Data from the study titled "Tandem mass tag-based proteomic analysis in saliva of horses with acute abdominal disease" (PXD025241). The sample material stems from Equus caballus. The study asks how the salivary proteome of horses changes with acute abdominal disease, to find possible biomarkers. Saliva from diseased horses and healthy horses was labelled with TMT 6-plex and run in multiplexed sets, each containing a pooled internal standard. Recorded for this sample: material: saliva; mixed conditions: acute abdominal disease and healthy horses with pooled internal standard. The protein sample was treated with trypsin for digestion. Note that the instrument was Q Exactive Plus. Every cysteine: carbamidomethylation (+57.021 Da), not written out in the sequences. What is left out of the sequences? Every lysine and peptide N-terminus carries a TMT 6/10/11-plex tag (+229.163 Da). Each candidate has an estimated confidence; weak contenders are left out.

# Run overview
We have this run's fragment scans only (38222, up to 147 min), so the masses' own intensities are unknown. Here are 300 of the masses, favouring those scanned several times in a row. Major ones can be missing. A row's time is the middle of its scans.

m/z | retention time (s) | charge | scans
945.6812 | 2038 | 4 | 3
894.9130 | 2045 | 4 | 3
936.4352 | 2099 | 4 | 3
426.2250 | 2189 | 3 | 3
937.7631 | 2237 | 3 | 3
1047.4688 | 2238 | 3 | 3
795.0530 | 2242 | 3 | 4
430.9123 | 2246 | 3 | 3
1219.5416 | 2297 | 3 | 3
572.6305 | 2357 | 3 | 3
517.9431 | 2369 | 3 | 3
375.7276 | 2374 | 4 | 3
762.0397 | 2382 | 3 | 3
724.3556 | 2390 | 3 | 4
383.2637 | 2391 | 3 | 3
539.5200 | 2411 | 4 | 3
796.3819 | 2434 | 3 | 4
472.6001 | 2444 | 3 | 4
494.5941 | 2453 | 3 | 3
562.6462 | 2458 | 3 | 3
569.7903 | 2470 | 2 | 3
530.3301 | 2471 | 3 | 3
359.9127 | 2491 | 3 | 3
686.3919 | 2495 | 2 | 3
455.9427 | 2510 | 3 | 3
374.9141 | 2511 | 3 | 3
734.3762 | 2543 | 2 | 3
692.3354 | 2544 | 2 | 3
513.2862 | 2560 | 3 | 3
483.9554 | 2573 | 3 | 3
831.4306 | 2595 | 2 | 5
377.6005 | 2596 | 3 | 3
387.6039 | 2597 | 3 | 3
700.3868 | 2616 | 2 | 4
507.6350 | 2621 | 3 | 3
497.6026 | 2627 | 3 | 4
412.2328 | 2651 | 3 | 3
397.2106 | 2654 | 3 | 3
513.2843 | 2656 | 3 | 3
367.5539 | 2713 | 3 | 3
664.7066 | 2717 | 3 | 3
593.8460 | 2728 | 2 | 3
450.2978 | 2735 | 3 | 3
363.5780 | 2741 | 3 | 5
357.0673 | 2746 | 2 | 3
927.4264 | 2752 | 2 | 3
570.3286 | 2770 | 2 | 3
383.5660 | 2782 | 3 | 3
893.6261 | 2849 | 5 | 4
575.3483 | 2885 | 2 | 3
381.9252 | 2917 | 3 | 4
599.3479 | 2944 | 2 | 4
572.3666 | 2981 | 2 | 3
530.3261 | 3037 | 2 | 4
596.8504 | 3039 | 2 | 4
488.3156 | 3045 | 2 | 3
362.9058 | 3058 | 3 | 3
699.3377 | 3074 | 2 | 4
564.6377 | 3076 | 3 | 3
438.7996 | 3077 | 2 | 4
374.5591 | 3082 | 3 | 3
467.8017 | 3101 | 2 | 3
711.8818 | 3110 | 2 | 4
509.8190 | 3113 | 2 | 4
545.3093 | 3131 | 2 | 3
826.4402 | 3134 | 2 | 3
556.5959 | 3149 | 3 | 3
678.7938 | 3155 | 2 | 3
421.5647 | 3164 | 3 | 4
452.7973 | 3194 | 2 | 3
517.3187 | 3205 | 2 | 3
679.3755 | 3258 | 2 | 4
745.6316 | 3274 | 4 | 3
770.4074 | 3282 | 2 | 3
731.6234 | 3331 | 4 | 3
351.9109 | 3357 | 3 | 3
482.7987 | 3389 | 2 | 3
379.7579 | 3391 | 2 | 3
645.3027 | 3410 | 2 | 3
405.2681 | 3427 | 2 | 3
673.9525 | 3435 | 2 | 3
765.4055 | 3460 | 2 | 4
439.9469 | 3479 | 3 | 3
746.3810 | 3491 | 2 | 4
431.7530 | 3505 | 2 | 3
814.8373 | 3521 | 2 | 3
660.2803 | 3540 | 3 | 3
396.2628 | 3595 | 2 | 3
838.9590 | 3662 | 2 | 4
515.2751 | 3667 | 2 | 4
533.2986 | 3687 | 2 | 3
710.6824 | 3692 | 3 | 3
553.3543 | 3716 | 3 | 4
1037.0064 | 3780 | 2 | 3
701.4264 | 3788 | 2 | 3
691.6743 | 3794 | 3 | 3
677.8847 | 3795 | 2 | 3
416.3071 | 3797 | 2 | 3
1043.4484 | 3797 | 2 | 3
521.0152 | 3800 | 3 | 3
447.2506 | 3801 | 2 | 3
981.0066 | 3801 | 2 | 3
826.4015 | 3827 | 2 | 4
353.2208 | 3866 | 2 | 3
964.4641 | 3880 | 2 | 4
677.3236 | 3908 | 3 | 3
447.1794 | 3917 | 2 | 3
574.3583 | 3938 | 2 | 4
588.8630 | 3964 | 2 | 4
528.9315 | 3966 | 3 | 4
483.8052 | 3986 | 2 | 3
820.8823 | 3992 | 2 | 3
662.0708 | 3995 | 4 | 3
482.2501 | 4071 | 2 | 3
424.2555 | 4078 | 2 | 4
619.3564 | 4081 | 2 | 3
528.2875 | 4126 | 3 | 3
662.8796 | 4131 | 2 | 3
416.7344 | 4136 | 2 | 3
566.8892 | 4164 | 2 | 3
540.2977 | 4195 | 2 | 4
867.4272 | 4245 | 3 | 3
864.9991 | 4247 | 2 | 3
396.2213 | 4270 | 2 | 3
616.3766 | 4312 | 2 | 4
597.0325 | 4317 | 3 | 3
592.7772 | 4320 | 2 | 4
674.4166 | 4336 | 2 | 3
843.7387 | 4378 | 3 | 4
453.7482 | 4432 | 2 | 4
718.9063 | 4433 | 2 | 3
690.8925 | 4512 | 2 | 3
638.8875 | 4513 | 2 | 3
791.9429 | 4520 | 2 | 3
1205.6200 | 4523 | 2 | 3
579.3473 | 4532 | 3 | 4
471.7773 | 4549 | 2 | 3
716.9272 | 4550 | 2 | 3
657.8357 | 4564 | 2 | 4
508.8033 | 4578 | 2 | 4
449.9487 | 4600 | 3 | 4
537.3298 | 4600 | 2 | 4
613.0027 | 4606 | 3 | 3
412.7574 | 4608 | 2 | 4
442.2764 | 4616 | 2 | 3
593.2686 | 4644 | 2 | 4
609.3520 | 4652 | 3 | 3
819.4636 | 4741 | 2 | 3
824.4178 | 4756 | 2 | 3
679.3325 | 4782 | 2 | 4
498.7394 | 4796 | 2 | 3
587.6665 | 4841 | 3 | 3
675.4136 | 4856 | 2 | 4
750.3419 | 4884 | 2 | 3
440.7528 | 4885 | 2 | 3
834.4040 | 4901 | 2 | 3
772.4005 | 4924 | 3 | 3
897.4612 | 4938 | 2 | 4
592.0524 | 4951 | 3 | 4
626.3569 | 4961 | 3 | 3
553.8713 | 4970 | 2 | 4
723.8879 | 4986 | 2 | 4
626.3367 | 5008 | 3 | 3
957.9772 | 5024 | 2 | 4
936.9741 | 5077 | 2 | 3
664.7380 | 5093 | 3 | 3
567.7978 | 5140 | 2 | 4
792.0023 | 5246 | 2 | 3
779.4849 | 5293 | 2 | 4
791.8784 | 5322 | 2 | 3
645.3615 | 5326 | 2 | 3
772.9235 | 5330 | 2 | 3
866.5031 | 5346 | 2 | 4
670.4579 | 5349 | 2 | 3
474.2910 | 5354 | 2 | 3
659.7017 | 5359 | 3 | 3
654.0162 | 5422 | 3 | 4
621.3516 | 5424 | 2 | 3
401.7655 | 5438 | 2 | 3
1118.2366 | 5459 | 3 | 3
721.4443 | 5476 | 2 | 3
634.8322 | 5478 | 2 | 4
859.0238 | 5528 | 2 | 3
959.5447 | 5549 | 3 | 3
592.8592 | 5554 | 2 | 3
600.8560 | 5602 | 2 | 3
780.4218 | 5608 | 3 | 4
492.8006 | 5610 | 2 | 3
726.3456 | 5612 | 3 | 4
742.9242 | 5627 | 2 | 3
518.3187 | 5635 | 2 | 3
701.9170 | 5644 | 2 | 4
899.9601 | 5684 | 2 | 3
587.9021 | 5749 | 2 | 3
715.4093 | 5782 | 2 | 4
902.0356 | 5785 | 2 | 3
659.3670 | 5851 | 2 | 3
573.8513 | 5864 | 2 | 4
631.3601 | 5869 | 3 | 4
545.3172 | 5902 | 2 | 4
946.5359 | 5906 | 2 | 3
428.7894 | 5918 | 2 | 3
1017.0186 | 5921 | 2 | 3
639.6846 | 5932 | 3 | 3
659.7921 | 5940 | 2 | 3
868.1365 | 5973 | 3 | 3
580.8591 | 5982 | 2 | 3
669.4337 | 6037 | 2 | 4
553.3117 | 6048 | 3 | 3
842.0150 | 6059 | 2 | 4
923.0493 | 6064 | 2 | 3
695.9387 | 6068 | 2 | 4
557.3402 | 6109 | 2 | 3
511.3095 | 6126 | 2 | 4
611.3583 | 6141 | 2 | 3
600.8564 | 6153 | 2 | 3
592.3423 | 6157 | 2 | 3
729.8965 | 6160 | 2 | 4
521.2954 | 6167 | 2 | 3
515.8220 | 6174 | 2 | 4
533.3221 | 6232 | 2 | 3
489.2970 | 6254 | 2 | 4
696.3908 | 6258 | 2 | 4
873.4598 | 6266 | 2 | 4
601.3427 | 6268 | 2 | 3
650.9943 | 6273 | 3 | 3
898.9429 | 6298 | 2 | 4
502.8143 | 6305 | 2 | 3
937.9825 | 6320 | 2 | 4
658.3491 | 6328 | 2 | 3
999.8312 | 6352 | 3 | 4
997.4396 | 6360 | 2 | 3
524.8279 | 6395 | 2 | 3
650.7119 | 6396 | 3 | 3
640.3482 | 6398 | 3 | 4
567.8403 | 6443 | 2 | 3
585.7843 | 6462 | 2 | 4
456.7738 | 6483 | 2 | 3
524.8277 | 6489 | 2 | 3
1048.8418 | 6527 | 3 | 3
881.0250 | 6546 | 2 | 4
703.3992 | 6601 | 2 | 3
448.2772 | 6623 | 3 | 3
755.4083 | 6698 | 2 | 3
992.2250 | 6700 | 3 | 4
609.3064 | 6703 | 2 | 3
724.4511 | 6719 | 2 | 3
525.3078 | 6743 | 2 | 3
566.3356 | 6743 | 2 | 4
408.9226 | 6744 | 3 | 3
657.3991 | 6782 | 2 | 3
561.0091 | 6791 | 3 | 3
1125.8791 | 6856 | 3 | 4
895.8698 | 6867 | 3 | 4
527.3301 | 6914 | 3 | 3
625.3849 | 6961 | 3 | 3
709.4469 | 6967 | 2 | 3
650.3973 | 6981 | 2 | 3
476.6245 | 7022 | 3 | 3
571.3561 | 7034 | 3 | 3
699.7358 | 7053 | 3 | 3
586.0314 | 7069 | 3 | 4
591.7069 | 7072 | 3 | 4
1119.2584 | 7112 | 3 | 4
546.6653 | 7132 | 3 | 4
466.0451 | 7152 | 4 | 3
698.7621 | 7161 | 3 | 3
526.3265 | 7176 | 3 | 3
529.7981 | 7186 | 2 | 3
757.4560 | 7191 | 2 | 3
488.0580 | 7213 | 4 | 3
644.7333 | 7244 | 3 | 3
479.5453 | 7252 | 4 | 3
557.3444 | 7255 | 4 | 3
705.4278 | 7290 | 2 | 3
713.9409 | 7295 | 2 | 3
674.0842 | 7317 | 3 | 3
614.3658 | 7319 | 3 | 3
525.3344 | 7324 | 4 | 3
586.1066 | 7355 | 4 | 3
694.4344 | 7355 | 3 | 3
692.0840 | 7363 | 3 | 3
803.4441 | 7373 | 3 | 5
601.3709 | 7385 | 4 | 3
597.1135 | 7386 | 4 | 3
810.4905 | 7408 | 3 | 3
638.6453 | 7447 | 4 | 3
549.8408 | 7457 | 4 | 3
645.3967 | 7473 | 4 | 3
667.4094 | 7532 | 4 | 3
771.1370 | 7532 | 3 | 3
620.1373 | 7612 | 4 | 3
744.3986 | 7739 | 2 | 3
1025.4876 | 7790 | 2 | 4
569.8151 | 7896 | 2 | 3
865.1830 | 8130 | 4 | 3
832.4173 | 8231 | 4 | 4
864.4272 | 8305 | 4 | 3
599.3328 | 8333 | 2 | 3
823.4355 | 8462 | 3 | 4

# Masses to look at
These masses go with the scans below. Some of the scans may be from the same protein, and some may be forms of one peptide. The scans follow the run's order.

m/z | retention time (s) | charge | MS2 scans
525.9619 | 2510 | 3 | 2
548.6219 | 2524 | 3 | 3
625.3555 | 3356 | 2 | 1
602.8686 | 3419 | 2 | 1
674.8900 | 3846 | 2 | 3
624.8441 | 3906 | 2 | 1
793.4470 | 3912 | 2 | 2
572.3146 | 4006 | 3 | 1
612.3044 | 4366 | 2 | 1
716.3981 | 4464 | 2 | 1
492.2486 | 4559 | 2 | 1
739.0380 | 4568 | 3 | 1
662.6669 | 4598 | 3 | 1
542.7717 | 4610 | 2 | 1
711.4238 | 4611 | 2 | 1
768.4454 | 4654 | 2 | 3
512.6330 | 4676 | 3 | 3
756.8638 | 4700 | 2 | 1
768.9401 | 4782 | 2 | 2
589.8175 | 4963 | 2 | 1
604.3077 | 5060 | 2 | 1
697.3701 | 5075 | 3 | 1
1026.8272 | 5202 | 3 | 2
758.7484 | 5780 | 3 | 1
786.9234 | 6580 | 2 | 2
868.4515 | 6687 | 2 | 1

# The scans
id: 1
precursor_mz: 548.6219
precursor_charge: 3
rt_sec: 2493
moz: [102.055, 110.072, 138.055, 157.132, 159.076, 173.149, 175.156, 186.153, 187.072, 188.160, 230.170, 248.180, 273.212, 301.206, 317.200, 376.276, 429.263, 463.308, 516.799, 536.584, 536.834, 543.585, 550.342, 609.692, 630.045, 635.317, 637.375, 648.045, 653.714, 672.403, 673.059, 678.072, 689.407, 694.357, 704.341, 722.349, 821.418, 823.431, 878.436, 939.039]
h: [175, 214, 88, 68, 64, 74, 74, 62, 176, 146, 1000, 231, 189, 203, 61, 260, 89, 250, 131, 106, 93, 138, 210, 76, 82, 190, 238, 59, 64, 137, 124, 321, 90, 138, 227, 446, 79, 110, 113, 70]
Best hit: SSSSGSVGESSSK (prob. 0.99)
Protein: Keratin, type I cytoskeletal 10 (KRT10, P13645, Homo sapiens) (or a close relative), a common contaminant
Fragment matches:
mz,ion
102.055,imm. E
230.170,tag ion
317.200,b1
376.276,y1
463.308,y2
550.342,y3
635.317,b5
637.375,y4
694.357,a6
704.341,b6-H2O
722.349,b6
821.418,b7
823.431,y6
878.436,b8

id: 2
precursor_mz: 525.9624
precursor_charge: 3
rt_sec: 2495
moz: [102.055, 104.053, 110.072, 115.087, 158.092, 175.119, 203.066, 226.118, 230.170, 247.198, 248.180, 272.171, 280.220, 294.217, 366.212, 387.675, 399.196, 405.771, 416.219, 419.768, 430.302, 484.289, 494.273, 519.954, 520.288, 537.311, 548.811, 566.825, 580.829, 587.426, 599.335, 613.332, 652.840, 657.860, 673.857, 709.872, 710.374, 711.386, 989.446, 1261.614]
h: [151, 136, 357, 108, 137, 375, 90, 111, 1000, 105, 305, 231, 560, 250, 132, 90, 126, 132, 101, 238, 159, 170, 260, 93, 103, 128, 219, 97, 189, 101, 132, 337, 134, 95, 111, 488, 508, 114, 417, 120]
Best hit: KPQTCSPGSR (prob. 0.99)
Protein: Lymphocyte antigen 6 family member D (LY6D, F7B610)
Fragment matches:
mz,ion
158.092,y1-NH3
175.119,y1
230.170,tag ion
294.217,b1 2+
399.196,y4-NH3
519.954,precursor-H2O 3+
520.288,precursor-NH3 3+
537.311,b5 2+
580.829,b6 2+
587.426,b1
657.860,b8 2+
989.446,y9

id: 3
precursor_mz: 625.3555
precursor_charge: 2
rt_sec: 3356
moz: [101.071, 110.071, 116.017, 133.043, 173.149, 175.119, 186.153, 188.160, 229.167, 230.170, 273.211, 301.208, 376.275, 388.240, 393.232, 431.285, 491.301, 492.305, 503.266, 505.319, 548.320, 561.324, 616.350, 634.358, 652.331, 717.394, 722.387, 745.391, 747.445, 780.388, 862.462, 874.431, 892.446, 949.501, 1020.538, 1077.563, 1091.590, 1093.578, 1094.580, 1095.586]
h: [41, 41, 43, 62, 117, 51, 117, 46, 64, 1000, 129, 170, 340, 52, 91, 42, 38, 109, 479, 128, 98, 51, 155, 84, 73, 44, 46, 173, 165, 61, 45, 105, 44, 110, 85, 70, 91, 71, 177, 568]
Best hit: ASDLEEK (prob. 0.99)
Protein: Lipocalin/cytosolic fatty-acid binding domain-containing protein (A0A3Q2I444)
Fragment matches:
mz,ion
230.170,tag ion
273.211,a1
301.208,b1
376.275,y1
388.240,b2
503.266,b3
505.319,y2
616.350,b4
634.358,y3
717.394,a5
745.391,b5
747.445,y4
862.462,y5
874.431,b6
949.501,y6

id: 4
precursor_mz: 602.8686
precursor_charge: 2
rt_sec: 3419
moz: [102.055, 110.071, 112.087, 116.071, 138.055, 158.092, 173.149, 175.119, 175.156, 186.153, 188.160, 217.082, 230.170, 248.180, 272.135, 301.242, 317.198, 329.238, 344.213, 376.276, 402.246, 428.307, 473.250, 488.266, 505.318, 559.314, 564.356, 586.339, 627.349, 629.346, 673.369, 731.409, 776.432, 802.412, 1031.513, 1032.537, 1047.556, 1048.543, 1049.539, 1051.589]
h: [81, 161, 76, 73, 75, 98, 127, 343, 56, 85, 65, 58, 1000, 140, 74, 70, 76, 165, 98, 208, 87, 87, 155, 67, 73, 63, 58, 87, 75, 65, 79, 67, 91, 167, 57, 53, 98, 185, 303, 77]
Best hit: SGNLVEK (prob. 0.45); none of these (prob. 0.55)
Protein: Lymphocyte antigen 6 family member D (LY6D, F7B610), if the peptide is right
Fragment matches:
mz,ion
102.055,imm. E
230.170,tag ion
317.198,b1
376.276,y1
488.266,b3
505.318,y2

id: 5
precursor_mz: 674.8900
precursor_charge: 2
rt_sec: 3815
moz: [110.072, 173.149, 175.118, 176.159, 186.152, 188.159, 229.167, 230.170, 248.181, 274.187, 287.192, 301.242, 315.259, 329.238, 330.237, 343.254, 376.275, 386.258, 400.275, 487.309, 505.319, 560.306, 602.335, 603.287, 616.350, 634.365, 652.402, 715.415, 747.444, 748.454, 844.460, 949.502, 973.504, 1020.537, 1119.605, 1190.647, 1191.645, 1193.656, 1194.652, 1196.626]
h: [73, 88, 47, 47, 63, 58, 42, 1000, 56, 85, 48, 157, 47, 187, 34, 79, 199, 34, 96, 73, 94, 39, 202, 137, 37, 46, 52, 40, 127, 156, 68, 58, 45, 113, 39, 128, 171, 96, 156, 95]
Relative to scan 3, the neutral mass is about 99.07 Da heavier. Shared peaks include that scan's y1, y2, y3, y4 and y6. Shifted by that mass: scan 3's b1 to 400.275 (b2 here), b2 to 487.309 (b3 here), b3 to 602.335 (b4 here), b4 to 715.415 (b5 here), b5 to 844.460 (b6 here).
Best hit: VASDLEEK (prob. 0.99)
Protein: Lipocalin/cytosolic fatty-acid binding domain-containing protein (A0A3Q2I444)
Fragment matches:
mz,ion
230.170,tag ion
301.242,a1
329.238,b1
376.275,y1
400.275,b2
487.309,b3
505.319,y2
602.335,b4
616.350,y3-H2O
634.365,y3
715.415,b5
747.444,y4
844.460,b6
949.502,y6
973.504,b7
1020.537,y7

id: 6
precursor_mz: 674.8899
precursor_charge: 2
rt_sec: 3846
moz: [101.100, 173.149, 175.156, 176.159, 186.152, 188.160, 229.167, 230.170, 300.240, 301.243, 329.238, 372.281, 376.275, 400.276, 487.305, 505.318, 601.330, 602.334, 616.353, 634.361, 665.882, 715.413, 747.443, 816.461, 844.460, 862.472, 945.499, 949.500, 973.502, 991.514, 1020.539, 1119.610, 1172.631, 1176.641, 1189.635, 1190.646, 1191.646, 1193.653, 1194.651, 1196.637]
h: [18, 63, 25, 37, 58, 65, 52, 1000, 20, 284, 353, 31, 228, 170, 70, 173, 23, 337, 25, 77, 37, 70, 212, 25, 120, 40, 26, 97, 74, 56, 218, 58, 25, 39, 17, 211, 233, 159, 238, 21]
Same precursor as scan 5. Shared peaks include that scan's b6, b7, y1, y2, y3, y4, y6 and y7.
Best hit: VASDLEEK (prob. 0.99)
Protein: Lipocalin/cytosolic fatty-acid binding domain-containing protein (A0A3Q2I444)
Fragment matches:
mz,ion
230.170,tag ion
301.243,a1
329.238,b1
372.281,a2
376.275,y1
400.276,b2
487.305,b3
505.318,y2
602.334,b4
616.353,y3-H2O
634.361,y3
665.882,precursor-H2O 2+
715.413,b5
747.443,y4
816.461,a6
844.460,b6
862.472,y5
949.500,y6
973.502,b7
1020.539,y7

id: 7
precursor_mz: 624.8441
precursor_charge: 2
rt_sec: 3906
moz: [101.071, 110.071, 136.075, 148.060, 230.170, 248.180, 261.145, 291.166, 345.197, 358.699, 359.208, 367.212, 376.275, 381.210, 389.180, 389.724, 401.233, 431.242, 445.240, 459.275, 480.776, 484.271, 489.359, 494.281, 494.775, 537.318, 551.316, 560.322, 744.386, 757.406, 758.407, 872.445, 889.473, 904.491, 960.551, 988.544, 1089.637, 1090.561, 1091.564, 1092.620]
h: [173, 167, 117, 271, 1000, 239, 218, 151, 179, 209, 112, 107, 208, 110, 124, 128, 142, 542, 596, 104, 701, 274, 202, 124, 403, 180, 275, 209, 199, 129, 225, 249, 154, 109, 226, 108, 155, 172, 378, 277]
Best hit: DRPYQVLE (prob. 0.98)
Protein: Lipocalin/cytosolic fatty-acid binding domain-containing protein (A0A3Q2I444)
Fragment matches:
mz,ion
101.071,imm. Q
136.075,imm. Y
148.060,y1
230.170,tag ion
261.145,y2
345.197,b1
381.210,b4 2+
389.180,internal PYQ
445.240,b5 2+
484.271,b2-NH3
494.775,b6 2+
551.316,b7 2+
744.386,b4-NH3
872.445,b5-NH3
889.473,b5
904.491,y7
960.551,a6
988.544,b6

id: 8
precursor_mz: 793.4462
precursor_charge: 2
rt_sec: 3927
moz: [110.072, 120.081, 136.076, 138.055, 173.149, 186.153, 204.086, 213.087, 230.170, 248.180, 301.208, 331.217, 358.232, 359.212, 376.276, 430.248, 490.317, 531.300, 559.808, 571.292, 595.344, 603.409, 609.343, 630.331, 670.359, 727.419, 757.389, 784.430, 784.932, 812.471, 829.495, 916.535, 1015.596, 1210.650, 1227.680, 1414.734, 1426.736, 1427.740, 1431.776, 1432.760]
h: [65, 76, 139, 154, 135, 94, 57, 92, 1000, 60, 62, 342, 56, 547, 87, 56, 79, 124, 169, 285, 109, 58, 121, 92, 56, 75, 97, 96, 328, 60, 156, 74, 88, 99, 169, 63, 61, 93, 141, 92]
Best hit: EPDVSPELKN (prob. 0.99)
Protein: Lipocalin/cytosolic fatty-acid binding domain-containing protein (A0A3Q2I444)
Fragment matches:
mz,ion
213.087,internal PD
230.170,tag ion
331.217,a1
359.212,b1
490.317,y2
571.292,b3
603.409,y3
670.359,b4
727.419,b9 2+
757.389,b5
784.430,precursor-H2O 2+
784.932,precursor-NH3 2+
812.471,y5-NH3
829.495,y5
916.535,y6
1015.596,y7
1210.650,y9-NH3
1227.680,y9

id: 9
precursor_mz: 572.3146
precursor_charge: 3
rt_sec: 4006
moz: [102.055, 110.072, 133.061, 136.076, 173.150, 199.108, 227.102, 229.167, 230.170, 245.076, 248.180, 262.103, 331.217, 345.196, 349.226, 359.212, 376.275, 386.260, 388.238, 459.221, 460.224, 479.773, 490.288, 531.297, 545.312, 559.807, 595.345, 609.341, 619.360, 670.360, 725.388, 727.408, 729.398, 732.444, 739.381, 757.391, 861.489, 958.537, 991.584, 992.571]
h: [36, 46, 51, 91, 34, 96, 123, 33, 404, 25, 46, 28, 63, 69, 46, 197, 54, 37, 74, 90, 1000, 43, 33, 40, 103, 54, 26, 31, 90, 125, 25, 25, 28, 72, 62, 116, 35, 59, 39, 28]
Relative to scan 8, the neutral mass is about 129.04 Da heavier. Recurring here: scan 8's b1, b4 and b5. Shifted by that mass: that scan's y2 to 619.360 (y3 here), y3 to 732.444 (y4 here), y5 to 958.537 (y6 here).
Best hit: EPDVSPELKNE (prob. 0.99)
Protein: Lipocalin/cytosolic fatty-acid binding domain-containing protein (A0A3Q2I444)
Fragment matches:
mz,ion
102.055,imm. E
230.170,tag ion
245.076,y2-NH3
262.103,y2
331.217,a1
359.212,b1
479.773,y6 2+
619.360,y3
670.360,b4
729.398,a5
732.444,y4
739.381,b5-H2O
757.391,b5
861.489,y5
958.537,y6

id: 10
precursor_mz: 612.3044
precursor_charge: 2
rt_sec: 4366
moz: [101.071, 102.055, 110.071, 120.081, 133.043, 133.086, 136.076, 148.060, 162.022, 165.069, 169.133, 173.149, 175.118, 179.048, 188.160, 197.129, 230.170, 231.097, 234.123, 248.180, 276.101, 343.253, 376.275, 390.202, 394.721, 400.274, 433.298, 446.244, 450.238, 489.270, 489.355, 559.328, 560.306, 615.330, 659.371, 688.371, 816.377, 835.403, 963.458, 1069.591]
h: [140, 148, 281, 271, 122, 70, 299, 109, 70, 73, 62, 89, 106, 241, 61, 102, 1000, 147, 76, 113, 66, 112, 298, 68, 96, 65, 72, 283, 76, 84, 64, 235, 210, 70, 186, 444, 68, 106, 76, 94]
Best hit: TDLEM(ox)QIE (prob. 0.99)
Fragment matches:
mz,ion
101.071,imm. Q
102.055,imm. E
148.060,y1
230.170,tag ion
446.244,b2
559.328,b3
688.371,b4
835.403,b5
963.458,b6

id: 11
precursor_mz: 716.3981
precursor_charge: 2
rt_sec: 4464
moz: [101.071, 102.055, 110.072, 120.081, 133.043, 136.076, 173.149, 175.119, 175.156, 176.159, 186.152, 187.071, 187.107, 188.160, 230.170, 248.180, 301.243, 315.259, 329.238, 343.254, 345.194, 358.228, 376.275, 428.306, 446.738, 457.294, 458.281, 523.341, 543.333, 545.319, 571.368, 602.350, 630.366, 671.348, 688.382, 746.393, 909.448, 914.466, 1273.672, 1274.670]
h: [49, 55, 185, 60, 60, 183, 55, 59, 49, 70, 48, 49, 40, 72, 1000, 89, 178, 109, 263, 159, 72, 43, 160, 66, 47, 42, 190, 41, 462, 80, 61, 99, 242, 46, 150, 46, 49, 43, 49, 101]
Best hit: DNSSLYFK (prob. 0.65); none of these (prob. 0.35)
Protein: Lipocalin/cytosolic fatty-acid binding domain-containing protein (A0A3Q2I444), if the peptide is right
Fragment matches:
mz,ion
120.081,imm. F
136.076,imm. Y
230.170,tag ion
345.194,b1
376.275,y1
523.341,y2
746.393,b5
909.448,b6

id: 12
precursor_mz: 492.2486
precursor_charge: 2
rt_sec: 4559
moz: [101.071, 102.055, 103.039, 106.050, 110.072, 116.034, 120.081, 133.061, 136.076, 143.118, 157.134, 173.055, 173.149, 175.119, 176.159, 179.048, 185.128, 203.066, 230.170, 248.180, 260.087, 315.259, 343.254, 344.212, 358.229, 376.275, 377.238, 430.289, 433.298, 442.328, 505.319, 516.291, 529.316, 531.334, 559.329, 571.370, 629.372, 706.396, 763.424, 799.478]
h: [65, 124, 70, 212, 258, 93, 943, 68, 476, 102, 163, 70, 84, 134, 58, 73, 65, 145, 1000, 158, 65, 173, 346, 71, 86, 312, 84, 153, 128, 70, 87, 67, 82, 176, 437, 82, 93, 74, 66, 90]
Best hit: ISEFGDS (prob. 0.99)
Protein: Lipocalin/cytosolic fatty-acid binding domain-containing protein (A0A3Q2I444)
Fragment matches:
mz,ion
102.055,imm. E
106.050,y1
120.081,imm. F
203.066,y2-H2O
230.170,tag ion
260.087,y3-H2O
315.259,a1
343.254,b1
430.289,b2
531.334,a3
559.329,b3
706.396,b4
763.424,b5

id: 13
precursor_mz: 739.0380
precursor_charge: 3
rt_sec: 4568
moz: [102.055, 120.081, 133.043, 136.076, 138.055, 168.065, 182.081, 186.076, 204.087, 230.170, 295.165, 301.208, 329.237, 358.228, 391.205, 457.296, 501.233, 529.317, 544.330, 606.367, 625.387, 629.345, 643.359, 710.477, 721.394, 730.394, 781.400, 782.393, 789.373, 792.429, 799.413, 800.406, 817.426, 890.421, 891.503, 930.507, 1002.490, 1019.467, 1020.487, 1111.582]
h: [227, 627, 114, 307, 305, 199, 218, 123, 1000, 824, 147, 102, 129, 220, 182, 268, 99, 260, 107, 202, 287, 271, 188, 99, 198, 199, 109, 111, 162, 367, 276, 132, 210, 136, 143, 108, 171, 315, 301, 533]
Best hit: VNGECTEFSAVADKTE (prob. 0.99)
Protein: Lipocalin/cytosolic fatty-acid binding domain-containing protein (A0A3Q2I444)
Fragment matches:
mz,ion
102.055,imm. E
120.081,imm. F
133.043,imm. C(cam)
230.170,tag ion
329.237,b1
544.330,internal ADK
606.367,y3
629.345,b4
721.394,y4
789.373,b5
792.429,y5
890.421,b6
891.503,y6
1019.467,b7

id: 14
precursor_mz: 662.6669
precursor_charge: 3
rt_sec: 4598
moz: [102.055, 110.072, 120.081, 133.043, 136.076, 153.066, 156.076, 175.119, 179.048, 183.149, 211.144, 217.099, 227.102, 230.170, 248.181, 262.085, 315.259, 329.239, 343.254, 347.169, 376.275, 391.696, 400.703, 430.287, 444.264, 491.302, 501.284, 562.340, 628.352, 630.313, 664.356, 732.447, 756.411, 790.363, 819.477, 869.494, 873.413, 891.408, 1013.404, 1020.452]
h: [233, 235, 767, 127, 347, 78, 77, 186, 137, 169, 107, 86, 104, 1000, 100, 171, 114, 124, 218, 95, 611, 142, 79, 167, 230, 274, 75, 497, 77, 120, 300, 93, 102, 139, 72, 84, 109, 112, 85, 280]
Best hit: VN(deam)GECTEFSAVADK (prob. 0.99)
Protein: Lipocalin/cytosolic fatty-acid binding domain-containing protein (A0A3Q2I444)
Fragment matches:
mz,ion
102.055,imm. E
120.081,imm. F
133.043,imm. C(cam)
230.170,tag ion
262.085,internal CT
329.239,b1
376.275,y1
444.264,b2
491.302,y2
501.284,b3
562.340,y3
732.447,y5
790.363,b5
819.477,y6
891.408,b6
1020.452,b7

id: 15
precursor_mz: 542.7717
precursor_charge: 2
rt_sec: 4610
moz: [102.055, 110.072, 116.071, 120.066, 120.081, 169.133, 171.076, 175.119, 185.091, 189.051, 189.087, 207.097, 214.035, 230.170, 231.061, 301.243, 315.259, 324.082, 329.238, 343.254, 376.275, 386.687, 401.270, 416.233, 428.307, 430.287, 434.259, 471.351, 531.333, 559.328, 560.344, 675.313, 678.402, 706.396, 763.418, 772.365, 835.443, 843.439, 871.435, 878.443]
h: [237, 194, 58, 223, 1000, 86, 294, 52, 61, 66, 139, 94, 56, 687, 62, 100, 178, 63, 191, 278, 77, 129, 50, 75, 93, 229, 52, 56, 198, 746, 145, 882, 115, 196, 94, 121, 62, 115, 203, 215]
Compared with scan 12, this peptide measures about 101.05 Da heavier. The peaks in common include scan 12's b1, b2, b3, b4 and b5. Shifted by that mass: scan 12's y1 to 207.097 (y2 here).
Best hit: ISEFGDST (prob. 0.99)
Protein: Lipocalin/cytosolic fatty-acid binding domain-containing protein (A0A3Q2I444)
Fragment matches:
mz,ion
102.055,y1-H2O
120.066,y1
120.081,imm. F
189.087,y2-H2O
207.097,y2
230.170,tag ion
315.259,a1
343.254,b1
430.287,b2
531.333,a3
559.328,b3
678.402,a4
706.396,b4
763.418,b5
878.443,b6

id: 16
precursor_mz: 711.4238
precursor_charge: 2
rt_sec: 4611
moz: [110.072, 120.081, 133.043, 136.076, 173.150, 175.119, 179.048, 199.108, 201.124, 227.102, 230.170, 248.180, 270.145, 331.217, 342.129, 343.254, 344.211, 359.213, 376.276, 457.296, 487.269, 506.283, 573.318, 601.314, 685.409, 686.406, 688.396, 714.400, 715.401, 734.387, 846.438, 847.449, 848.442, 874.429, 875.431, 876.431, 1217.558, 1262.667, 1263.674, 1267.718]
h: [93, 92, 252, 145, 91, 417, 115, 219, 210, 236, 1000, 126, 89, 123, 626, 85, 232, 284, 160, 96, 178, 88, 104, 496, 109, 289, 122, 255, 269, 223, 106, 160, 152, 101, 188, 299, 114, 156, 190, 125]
Best hit: EFVEIAQK (prob. 0.55); none of these (prob. 0.45)
Protein: Lipocalin/cytosolic fatty-acid binding domain-containing protein (A0A3Q2I444), if the peptide is right
Fragment matches:
mz,ion
120.081,imm. F
230.170,tag ion
331.217,a1
359.213,b1
376.276,y1
506.283,b2
734.387,b4

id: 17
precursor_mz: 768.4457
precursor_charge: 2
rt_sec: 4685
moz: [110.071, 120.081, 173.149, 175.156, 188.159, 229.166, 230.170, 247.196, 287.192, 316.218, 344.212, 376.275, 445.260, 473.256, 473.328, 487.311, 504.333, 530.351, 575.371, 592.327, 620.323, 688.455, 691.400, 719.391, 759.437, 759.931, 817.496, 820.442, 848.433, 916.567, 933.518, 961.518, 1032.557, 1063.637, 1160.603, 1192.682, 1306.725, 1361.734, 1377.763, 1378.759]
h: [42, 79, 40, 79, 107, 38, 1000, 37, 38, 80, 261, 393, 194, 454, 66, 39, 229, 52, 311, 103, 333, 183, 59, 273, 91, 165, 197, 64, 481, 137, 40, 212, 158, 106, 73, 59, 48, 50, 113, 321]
Best hit: NEFVEIAQK (prob. 0.99)
Protein: Lipocalin/cytosolic fatty-acid binding domain-containing protein (A0A3Q2I444)
Fragment matches:
mz,ion
120.081,imm. F
230.170,tag ion
316.218,a1
344.212,b1
376.275,y1
445.260,a2
473.256,b2
487.311,y2-NH3
504.333,y2
575.371,y3
592.327,a3
620.323,b3
688.455,y4
691.400,a4
719.391,b4
759.437,precursor-H2O 2+
759.931,precursor-NH3 2+
817.496,y5
820.442,a5
848.433,b5
916.567,y6
933.518,a6
961.518,b6
1032.557,b7
1063.637,y7
1160.603,b8
1192.682,y8

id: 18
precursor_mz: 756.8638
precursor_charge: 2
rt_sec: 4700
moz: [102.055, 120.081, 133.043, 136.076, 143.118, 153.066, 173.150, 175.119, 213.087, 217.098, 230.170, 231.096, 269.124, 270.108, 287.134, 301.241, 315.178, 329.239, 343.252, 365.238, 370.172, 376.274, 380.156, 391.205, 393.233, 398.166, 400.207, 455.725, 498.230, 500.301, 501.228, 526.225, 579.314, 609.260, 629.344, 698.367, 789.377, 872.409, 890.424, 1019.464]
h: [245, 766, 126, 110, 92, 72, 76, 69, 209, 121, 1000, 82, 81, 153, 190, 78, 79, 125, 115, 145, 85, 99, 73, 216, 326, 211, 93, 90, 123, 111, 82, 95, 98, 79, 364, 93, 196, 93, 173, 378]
Relative to scan 13, this peptide measures about 702.38 Da lighter. The peaks in common include that scan's b1, b4, b5, b6 and b7.
Best hit: VNGECTEFSAVA (prob. 0.99)
Protein: Lipocalin/cytosolic fatty-acid binding domain-containing protein (A0A3Q2I444)
Fragment matches:
mz,ion
102.055,imm. E
120.081,imm. F
133.043,imm. C(cam)
230.170,tag ion
301.241,a1
329.239,b1
500.301,b3
629.344,b4
789.377,b5
872.409,b6-H2O
890.424,b6
1019.464,b7

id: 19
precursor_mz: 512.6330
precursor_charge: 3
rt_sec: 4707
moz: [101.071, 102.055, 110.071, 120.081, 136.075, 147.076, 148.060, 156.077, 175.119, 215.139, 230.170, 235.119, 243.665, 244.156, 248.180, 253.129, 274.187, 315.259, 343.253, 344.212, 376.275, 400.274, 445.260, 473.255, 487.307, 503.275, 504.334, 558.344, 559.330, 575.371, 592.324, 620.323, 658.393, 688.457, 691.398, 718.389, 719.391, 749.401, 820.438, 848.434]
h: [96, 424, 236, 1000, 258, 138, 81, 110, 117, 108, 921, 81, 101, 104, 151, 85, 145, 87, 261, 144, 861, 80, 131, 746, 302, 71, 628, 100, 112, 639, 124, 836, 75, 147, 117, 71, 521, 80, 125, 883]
Same neutral mass as scan 17, in a different charge state and at about the same time. The peaks in common include scan 17's b2, b3, b4, b5, y1, y2, y3 and y4.
Best hit: NEFVEIAQK (prob. 0.99)
Protein: Lipocalin/cytosolic fatty-acid binding domain-containing protein (A0A3Q2I444)
Fragment matches:
mz,ion
101.071,imm. Q
102.055,imm. E
120.081,imm. F
230.170,tag ion
244.156,y2-NH3 2+
344.212,b1
376.275,y1
445.260,a2
473.255,b2
487.307,y2-NH3
504.334,y2
558.344,y3-NH3
575.371,y3
592.324,a3
620.323,b3
688.457,y4
691.398,a4
719.391,b4
820.438,a5
848.434,b5

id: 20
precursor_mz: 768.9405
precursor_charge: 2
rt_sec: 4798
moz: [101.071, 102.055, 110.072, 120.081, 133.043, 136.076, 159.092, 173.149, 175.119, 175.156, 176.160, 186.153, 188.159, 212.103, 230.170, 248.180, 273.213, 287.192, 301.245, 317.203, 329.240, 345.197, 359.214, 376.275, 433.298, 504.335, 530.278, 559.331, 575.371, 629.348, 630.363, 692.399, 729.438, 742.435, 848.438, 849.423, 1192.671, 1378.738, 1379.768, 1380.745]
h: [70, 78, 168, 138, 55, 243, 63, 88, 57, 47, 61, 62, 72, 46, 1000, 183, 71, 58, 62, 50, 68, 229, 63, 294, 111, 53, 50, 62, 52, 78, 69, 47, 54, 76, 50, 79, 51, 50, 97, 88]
Relative to scan 19, the neutral mass is about 0.99 Da heavier. The peaks in common include scan 19's y1, y2 and y3. Shifted by that mass: scan 19's b1 to 345.197, b5 to 849.423.
Best hit: N(deam)EFVEIAQK (prob. 0.99)
Protein: Lipocalin/cytosolic fatty-acid binding domain-containing protein (A0A3Q2I444)
Fragment matches:
mz,ion
101.071,imm. Q
102.055,imm. E
120.081,imm. F
230.170,tag ion
317.203,a1
345.197,b1
376.275,y1
504.335,y2
575.371,y3
849.423,b5
1192.671,y8

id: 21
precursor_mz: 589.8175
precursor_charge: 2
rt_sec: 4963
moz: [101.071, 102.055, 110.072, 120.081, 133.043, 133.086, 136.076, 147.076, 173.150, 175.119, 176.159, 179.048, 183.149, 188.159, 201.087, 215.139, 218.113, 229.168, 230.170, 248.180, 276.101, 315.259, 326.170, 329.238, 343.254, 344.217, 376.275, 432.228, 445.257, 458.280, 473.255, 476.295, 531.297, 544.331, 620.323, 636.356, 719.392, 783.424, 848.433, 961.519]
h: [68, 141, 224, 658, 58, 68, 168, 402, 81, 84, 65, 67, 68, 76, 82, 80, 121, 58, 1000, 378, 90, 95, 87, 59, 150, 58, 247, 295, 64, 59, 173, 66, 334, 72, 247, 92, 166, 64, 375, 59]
Against scan 17, the neutral mass is about 357.26 Da lighter. Shared peaks include that scan's b1, b2, b3, b4, b5 and b6. Moved by the same mass: scan 17's y2 to 147.076 (y1 here), y3 to 218.113 (y2 here).
Best hit: NEFVEIAQ (prob. 0.99)
Protein: Lipocalin/cytosolic fatty-acid binding domain-containing protein (A0A3Q2I444)
Fragment matches:
mz,ion
101.071,imm. Q
102.055,imm. E
120.081,imm. F
147.076,y1
201.087,y2-NH3
218.113,y2
230.170,tag ion
344.217,b1
445.257,a2
473.255,b2
620.323,b3
719.392,b4
848.433,b5
961.519,b6

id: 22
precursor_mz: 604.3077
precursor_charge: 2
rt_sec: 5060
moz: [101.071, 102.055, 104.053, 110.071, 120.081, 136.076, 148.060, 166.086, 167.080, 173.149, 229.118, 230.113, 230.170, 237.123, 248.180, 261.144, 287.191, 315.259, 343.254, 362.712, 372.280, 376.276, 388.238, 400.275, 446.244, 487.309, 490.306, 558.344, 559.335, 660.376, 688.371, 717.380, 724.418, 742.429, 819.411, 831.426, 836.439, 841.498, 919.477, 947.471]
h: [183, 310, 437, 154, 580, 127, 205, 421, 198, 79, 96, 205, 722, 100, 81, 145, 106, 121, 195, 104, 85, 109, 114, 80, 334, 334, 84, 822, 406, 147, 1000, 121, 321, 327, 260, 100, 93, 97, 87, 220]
Relative to scan 10, this peptide measures about 15.99 Da lighter. Shared peaks include that scan's b2, b4 and y1. Moved by the same mass: that scan's b5 to 819.411, b6 to 947.471.
Best hit: TDLEMQIE (prob. 0.99)
Fragment matches:
mz,ion
101.071,imm. Q
102.055,imm. E
104.053,imm. M
148.060,y1
230.170,tag ion
261.144,y2
446.244,b2
660.376,a4
688.371,b4
819.411,b5
919.477,a6
947.471,b6

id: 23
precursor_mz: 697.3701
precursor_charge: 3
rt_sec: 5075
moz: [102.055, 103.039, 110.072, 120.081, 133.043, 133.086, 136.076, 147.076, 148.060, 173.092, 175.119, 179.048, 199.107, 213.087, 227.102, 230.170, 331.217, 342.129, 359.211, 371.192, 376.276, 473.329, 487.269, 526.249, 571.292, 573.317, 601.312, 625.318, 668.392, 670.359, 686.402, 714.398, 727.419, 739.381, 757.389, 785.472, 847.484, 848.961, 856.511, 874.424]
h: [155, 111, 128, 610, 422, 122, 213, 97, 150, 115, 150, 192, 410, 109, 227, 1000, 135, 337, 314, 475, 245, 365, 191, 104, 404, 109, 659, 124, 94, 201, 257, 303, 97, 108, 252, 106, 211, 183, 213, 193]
Compared with scan 9, this peptide measures about 375.17 Da heavier. Recurring here: scan 9's b1, b4 and b5.
Best hit: EPDVSPELKNEFVE (prob. 0.90)
Protein: Lipocalin/cytosolic fatty-acid binding domain-containing protein (A0A3Q2I444)
Fragment matches:
mz,ion
102.055,imm. E
120.081,imm. F
148.060,y1
230.170,tag ion
331.217,a1
359.211,b1
571.292,b3
670.359,b4
727.419,b9 2+
739.381,b5-H2O
757.389,b5
848.961,b11 2+

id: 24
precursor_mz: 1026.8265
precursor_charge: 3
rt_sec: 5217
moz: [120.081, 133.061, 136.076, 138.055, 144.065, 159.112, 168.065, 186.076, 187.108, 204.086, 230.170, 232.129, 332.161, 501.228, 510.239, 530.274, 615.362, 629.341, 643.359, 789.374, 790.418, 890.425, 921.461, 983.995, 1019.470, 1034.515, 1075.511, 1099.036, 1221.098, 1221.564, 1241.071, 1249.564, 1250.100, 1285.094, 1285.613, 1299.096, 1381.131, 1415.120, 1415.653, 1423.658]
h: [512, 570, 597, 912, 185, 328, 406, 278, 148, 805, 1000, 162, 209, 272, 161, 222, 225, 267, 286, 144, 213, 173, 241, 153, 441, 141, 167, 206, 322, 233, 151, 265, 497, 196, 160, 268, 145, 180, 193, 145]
Against scan 13, the neutral mass is about 863.37 Da heavier. The peaks in common include scan 13's b4, b5, b6 and b7.
Best hit: VNGECTEFSAVADKTEEDGVYSVN (prob. 0.90)
Protein: Lipocalin/cytosolic fatty-acid binding domain-containing protein (A0A3Q2I444)
Fragment matches:
mz,ion
120.081,imm. F
133.061,y1
136.076,imm. Y
230.170,tag ion
232.129,y2
629.341,b4
789.374,b5
890.425,b6
983.995,b14 2+
1019.470,b7
1034.515,b15 2+
1099.036,b16 2+
1221.098,b18 2+
1241.071,b19-NH3 2+
1415.653,b22-NH3 2+
1423.658,b11

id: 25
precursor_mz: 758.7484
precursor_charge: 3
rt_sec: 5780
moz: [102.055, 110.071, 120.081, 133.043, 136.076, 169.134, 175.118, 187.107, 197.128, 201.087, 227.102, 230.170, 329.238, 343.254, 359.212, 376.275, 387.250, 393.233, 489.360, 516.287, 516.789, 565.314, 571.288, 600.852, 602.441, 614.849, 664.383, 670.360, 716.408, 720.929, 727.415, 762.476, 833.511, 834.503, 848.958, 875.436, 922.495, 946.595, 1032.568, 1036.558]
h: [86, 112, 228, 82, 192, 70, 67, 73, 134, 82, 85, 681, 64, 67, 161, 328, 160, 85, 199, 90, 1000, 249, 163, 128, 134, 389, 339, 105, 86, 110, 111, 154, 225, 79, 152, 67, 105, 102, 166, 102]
Against scan 23, the neutral mass is about 184.13 Da heavier. Recurring here: that scan's b1, b3, b4, b9 2+ and b11 2+.
Best hit: EPDVSPELKNEFVEIA (prob. 0.85); none of these (prob. 0.15)
Protein: Lipocalin/cytosolic fatty-acid binding domain-containing protein (A0A3Q2I444)
Fragment matches:
mz,ion
102.055,imm. E
120.081,imm. F
230.170,tag ion
359.212,b1
571.288,b3
670.360,b4
727.415,b9 2+
848.958,b11 2+
922.495,b12 2+
1036.558,b14 2+

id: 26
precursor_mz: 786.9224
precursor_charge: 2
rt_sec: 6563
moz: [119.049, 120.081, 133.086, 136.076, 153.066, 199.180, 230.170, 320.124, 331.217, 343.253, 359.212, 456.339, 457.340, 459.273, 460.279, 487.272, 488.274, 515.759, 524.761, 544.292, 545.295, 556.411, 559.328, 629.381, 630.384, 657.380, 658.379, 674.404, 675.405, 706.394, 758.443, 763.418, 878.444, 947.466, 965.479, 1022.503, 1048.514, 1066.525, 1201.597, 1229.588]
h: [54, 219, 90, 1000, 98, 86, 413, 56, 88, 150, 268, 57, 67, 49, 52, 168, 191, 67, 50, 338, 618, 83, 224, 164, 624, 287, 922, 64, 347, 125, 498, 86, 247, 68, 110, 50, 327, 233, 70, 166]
Compared with scan 15, this peptide measures about 488.30 Da heavier. The peaks in common include that scan's b1, b3, b4, b5 and b6.
Best hit: ISEFGDSTYIIV (prob. 0.99)
Protein: Lipocalin/cytosolic fatty-acid binding domain-containing protein (A0A3Q2I444)
Fragment matches:
mz,ion
120.081,imm. F
136.076,imm. Y
230.170,tag ion
320.124,internal FGD
343.253,b1
559.328,b3
706.394,b4
763.418,b5
878.444,b6
947.466,b7-H2O
965.479,b7
1048.514,b8-H2O
1066.525,b8
1201.597,a9
1229.588,b9

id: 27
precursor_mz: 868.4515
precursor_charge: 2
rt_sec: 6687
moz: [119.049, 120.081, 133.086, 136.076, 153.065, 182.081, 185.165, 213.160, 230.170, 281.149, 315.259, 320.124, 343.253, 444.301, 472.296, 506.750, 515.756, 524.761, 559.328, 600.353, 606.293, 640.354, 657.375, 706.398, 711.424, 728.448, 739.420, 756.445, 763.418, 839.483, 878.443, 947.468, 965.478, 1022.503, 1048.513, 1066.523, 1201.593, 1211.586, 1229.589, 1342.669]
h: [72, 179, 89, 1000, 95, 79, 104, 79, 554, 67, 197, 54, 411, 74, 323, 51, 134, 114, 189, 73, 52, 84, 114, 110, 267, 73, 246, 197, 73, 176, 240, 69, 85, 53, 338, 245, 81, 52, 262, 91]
Against scan 26, this peptide measures about 163.06 Da heavier. Recurring here: scan 26's b1, b3, b4, b5, b6, b7, b8 and b9.
Best hit: ISEFGDSTYIIVY (prob. 0.98)
Protein: Lipocalin/cytosolic fatty-acid binding domain-containing protein (A0A3Q2I444)
Fragment matches:
mz,ion
120.081,imm. F
136.076,imm. Y
182.081,y1
185.165,internal IV-CO
213.160,internal IV
230.170,tag ion
281.149,y2
315.259,a1
320.124,internal FGD
343.253,b1
559.328,b3
706.398,b4
763.418,b5
878.443,b6
947.468,b7-H2O
965.478,b7
1048.513,b8-H2O
1066.523,b8
1201.593,a9
1211.586,b9-H2O
1229.589,b9
1342.669,b10

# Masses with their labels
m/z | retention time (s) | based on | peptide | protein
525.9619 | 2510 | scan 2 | KPQTCSPGSR | LY6D
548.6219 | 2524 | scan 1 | SSSSGSVGESSSK | KRT10 of Homo sapiens (or a close relative), a contaminant
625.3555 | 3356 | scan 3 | ASDLEEK | Lipocalin/cytosolic fatty-acid binding domain-containing protein (A0A3Q2I444)
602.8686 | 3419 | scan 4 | SGNLVEK (only a guess) | LY6D, if the peptide is right
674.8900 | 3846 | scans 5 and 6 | VASDLEEK | Lipocalin/cytosolic fatty-acid binding domain-containing protein (A0A3Q2I444)
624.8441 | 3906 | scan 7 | DRPYQVLE | Lipocalin/cytosolic fatty-acid binding domain-containing protein (A0A3Q2I444)
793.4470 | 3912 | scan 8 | EPDVSPELKN | Lipocalin/cytosolic fatty-acid binding domain-containing protein (A0A3Q2I444)
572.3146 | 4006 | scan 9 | EPDVSPELKNE | Lipocalin/cytosolic fatty-acid binding domain-containing protein (A0A3Q2I444)
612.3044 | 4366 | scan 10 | TDLEM(ox)QIE | -
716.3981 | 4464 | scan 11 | DNSSLYFK (uncertain) | Lipocalin/cytosolic fatty-acid binding domain-containing protein (A0A3Q2I444), if the peptide is right
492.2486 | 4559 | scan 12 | ISEFGDS | Lipocalin/cytosolic fatty-acid binding domain-containing protein (A0A3Q2I444)
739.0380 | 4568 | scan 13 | VNGECTEFSAVADKTE | Lipocalin/cytosolic fatty-acid binding domain-containing protein (A0A3Q2I444)
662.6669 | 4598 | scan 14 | VN(deam)GECTEFSAVADK | Lipocalin/cytosolic fatty-acid binding domain-containing protein (A0A3Q2I444)
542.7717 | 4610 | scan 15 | ISEFGDST | Lipocalin/cytosolic fatty-acid binding domain-containing protein (A0A3Q2I444)
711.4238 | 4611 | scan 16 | EFVEIAQK (uncertain) | Lipocalin/cytosolic fatty-acid binding domain-containing protein (A0A3Q2I444), if the peptide is right
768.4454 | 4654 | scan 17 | NEFVEIAQK | Lipocalin/cytosolic fatty-acid binding domain-containing protein (A0A3Q2I444)
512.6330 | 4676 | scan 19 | NEFVEIAQK | Lipocalin/cytosolic fatty-acid binding domain-containing protein (A0A3Q2I444)
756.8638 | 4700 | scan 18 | VNGECTEFSAVA | Lipocalin/cytosolic fatty-acid binding domain-containing protein (A0A3Q2I444)
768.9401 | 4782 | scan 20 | N(deam)EFVEIAQK | Lipocalin/cytosolic fatty-acid binding domain-containing protein (A0A3Q2I444)
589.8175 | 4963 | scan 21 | NEFVEIAQ | Lipocalin/cytosolic fatty-acid binding domain-containing protein (A0A3Q2I444)
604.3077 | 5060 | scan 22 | TDLEMQIE | -
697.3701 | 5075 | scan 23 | EPDVSPELKNEFVE | Lipocalin/cytosolic fatty-acid binding domain-containing protein (A0A3Q2I444)
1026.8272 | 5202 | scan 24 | VNGECTEFSAVADKTEEDGVYSVN | Lipocalin/cytosolic fatty-acid binding domain-containing protein (A0A3Q2I444)
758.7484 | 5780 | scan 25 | EPDVSPELKNEFVEIA | Lipocalin/cytosolic fatty-acid binding domain-containing protein (A0A3Q2I444)
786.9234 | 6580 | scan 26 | ISEFGDSTYIIV | Lipocalin/cytosolic fatty-acid binding domain-containing protein (A0A3Q2I444)
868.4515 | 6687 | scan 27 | ISEFGDSTYIIVY | Lipocalin/cytosolic fatty-acid binding domain-containing protein (A0A3Q2I444)

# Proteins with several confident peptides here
- Scans 3, 5, 6, 7, 8, 9, 12, 13, 14, 15, 17, 18, 19, 20, 21, 23, 24, 25, 26 and 27: 17 peptides of Lipocalin/cytosolic fatty-acid binding domain-containing protein (A0A3Q2I444). These scans cover residues 49-56, 86-109, 118-130, 137-144 and 149-166 of its 194 residues. Scans 11 and 16 may belong here too.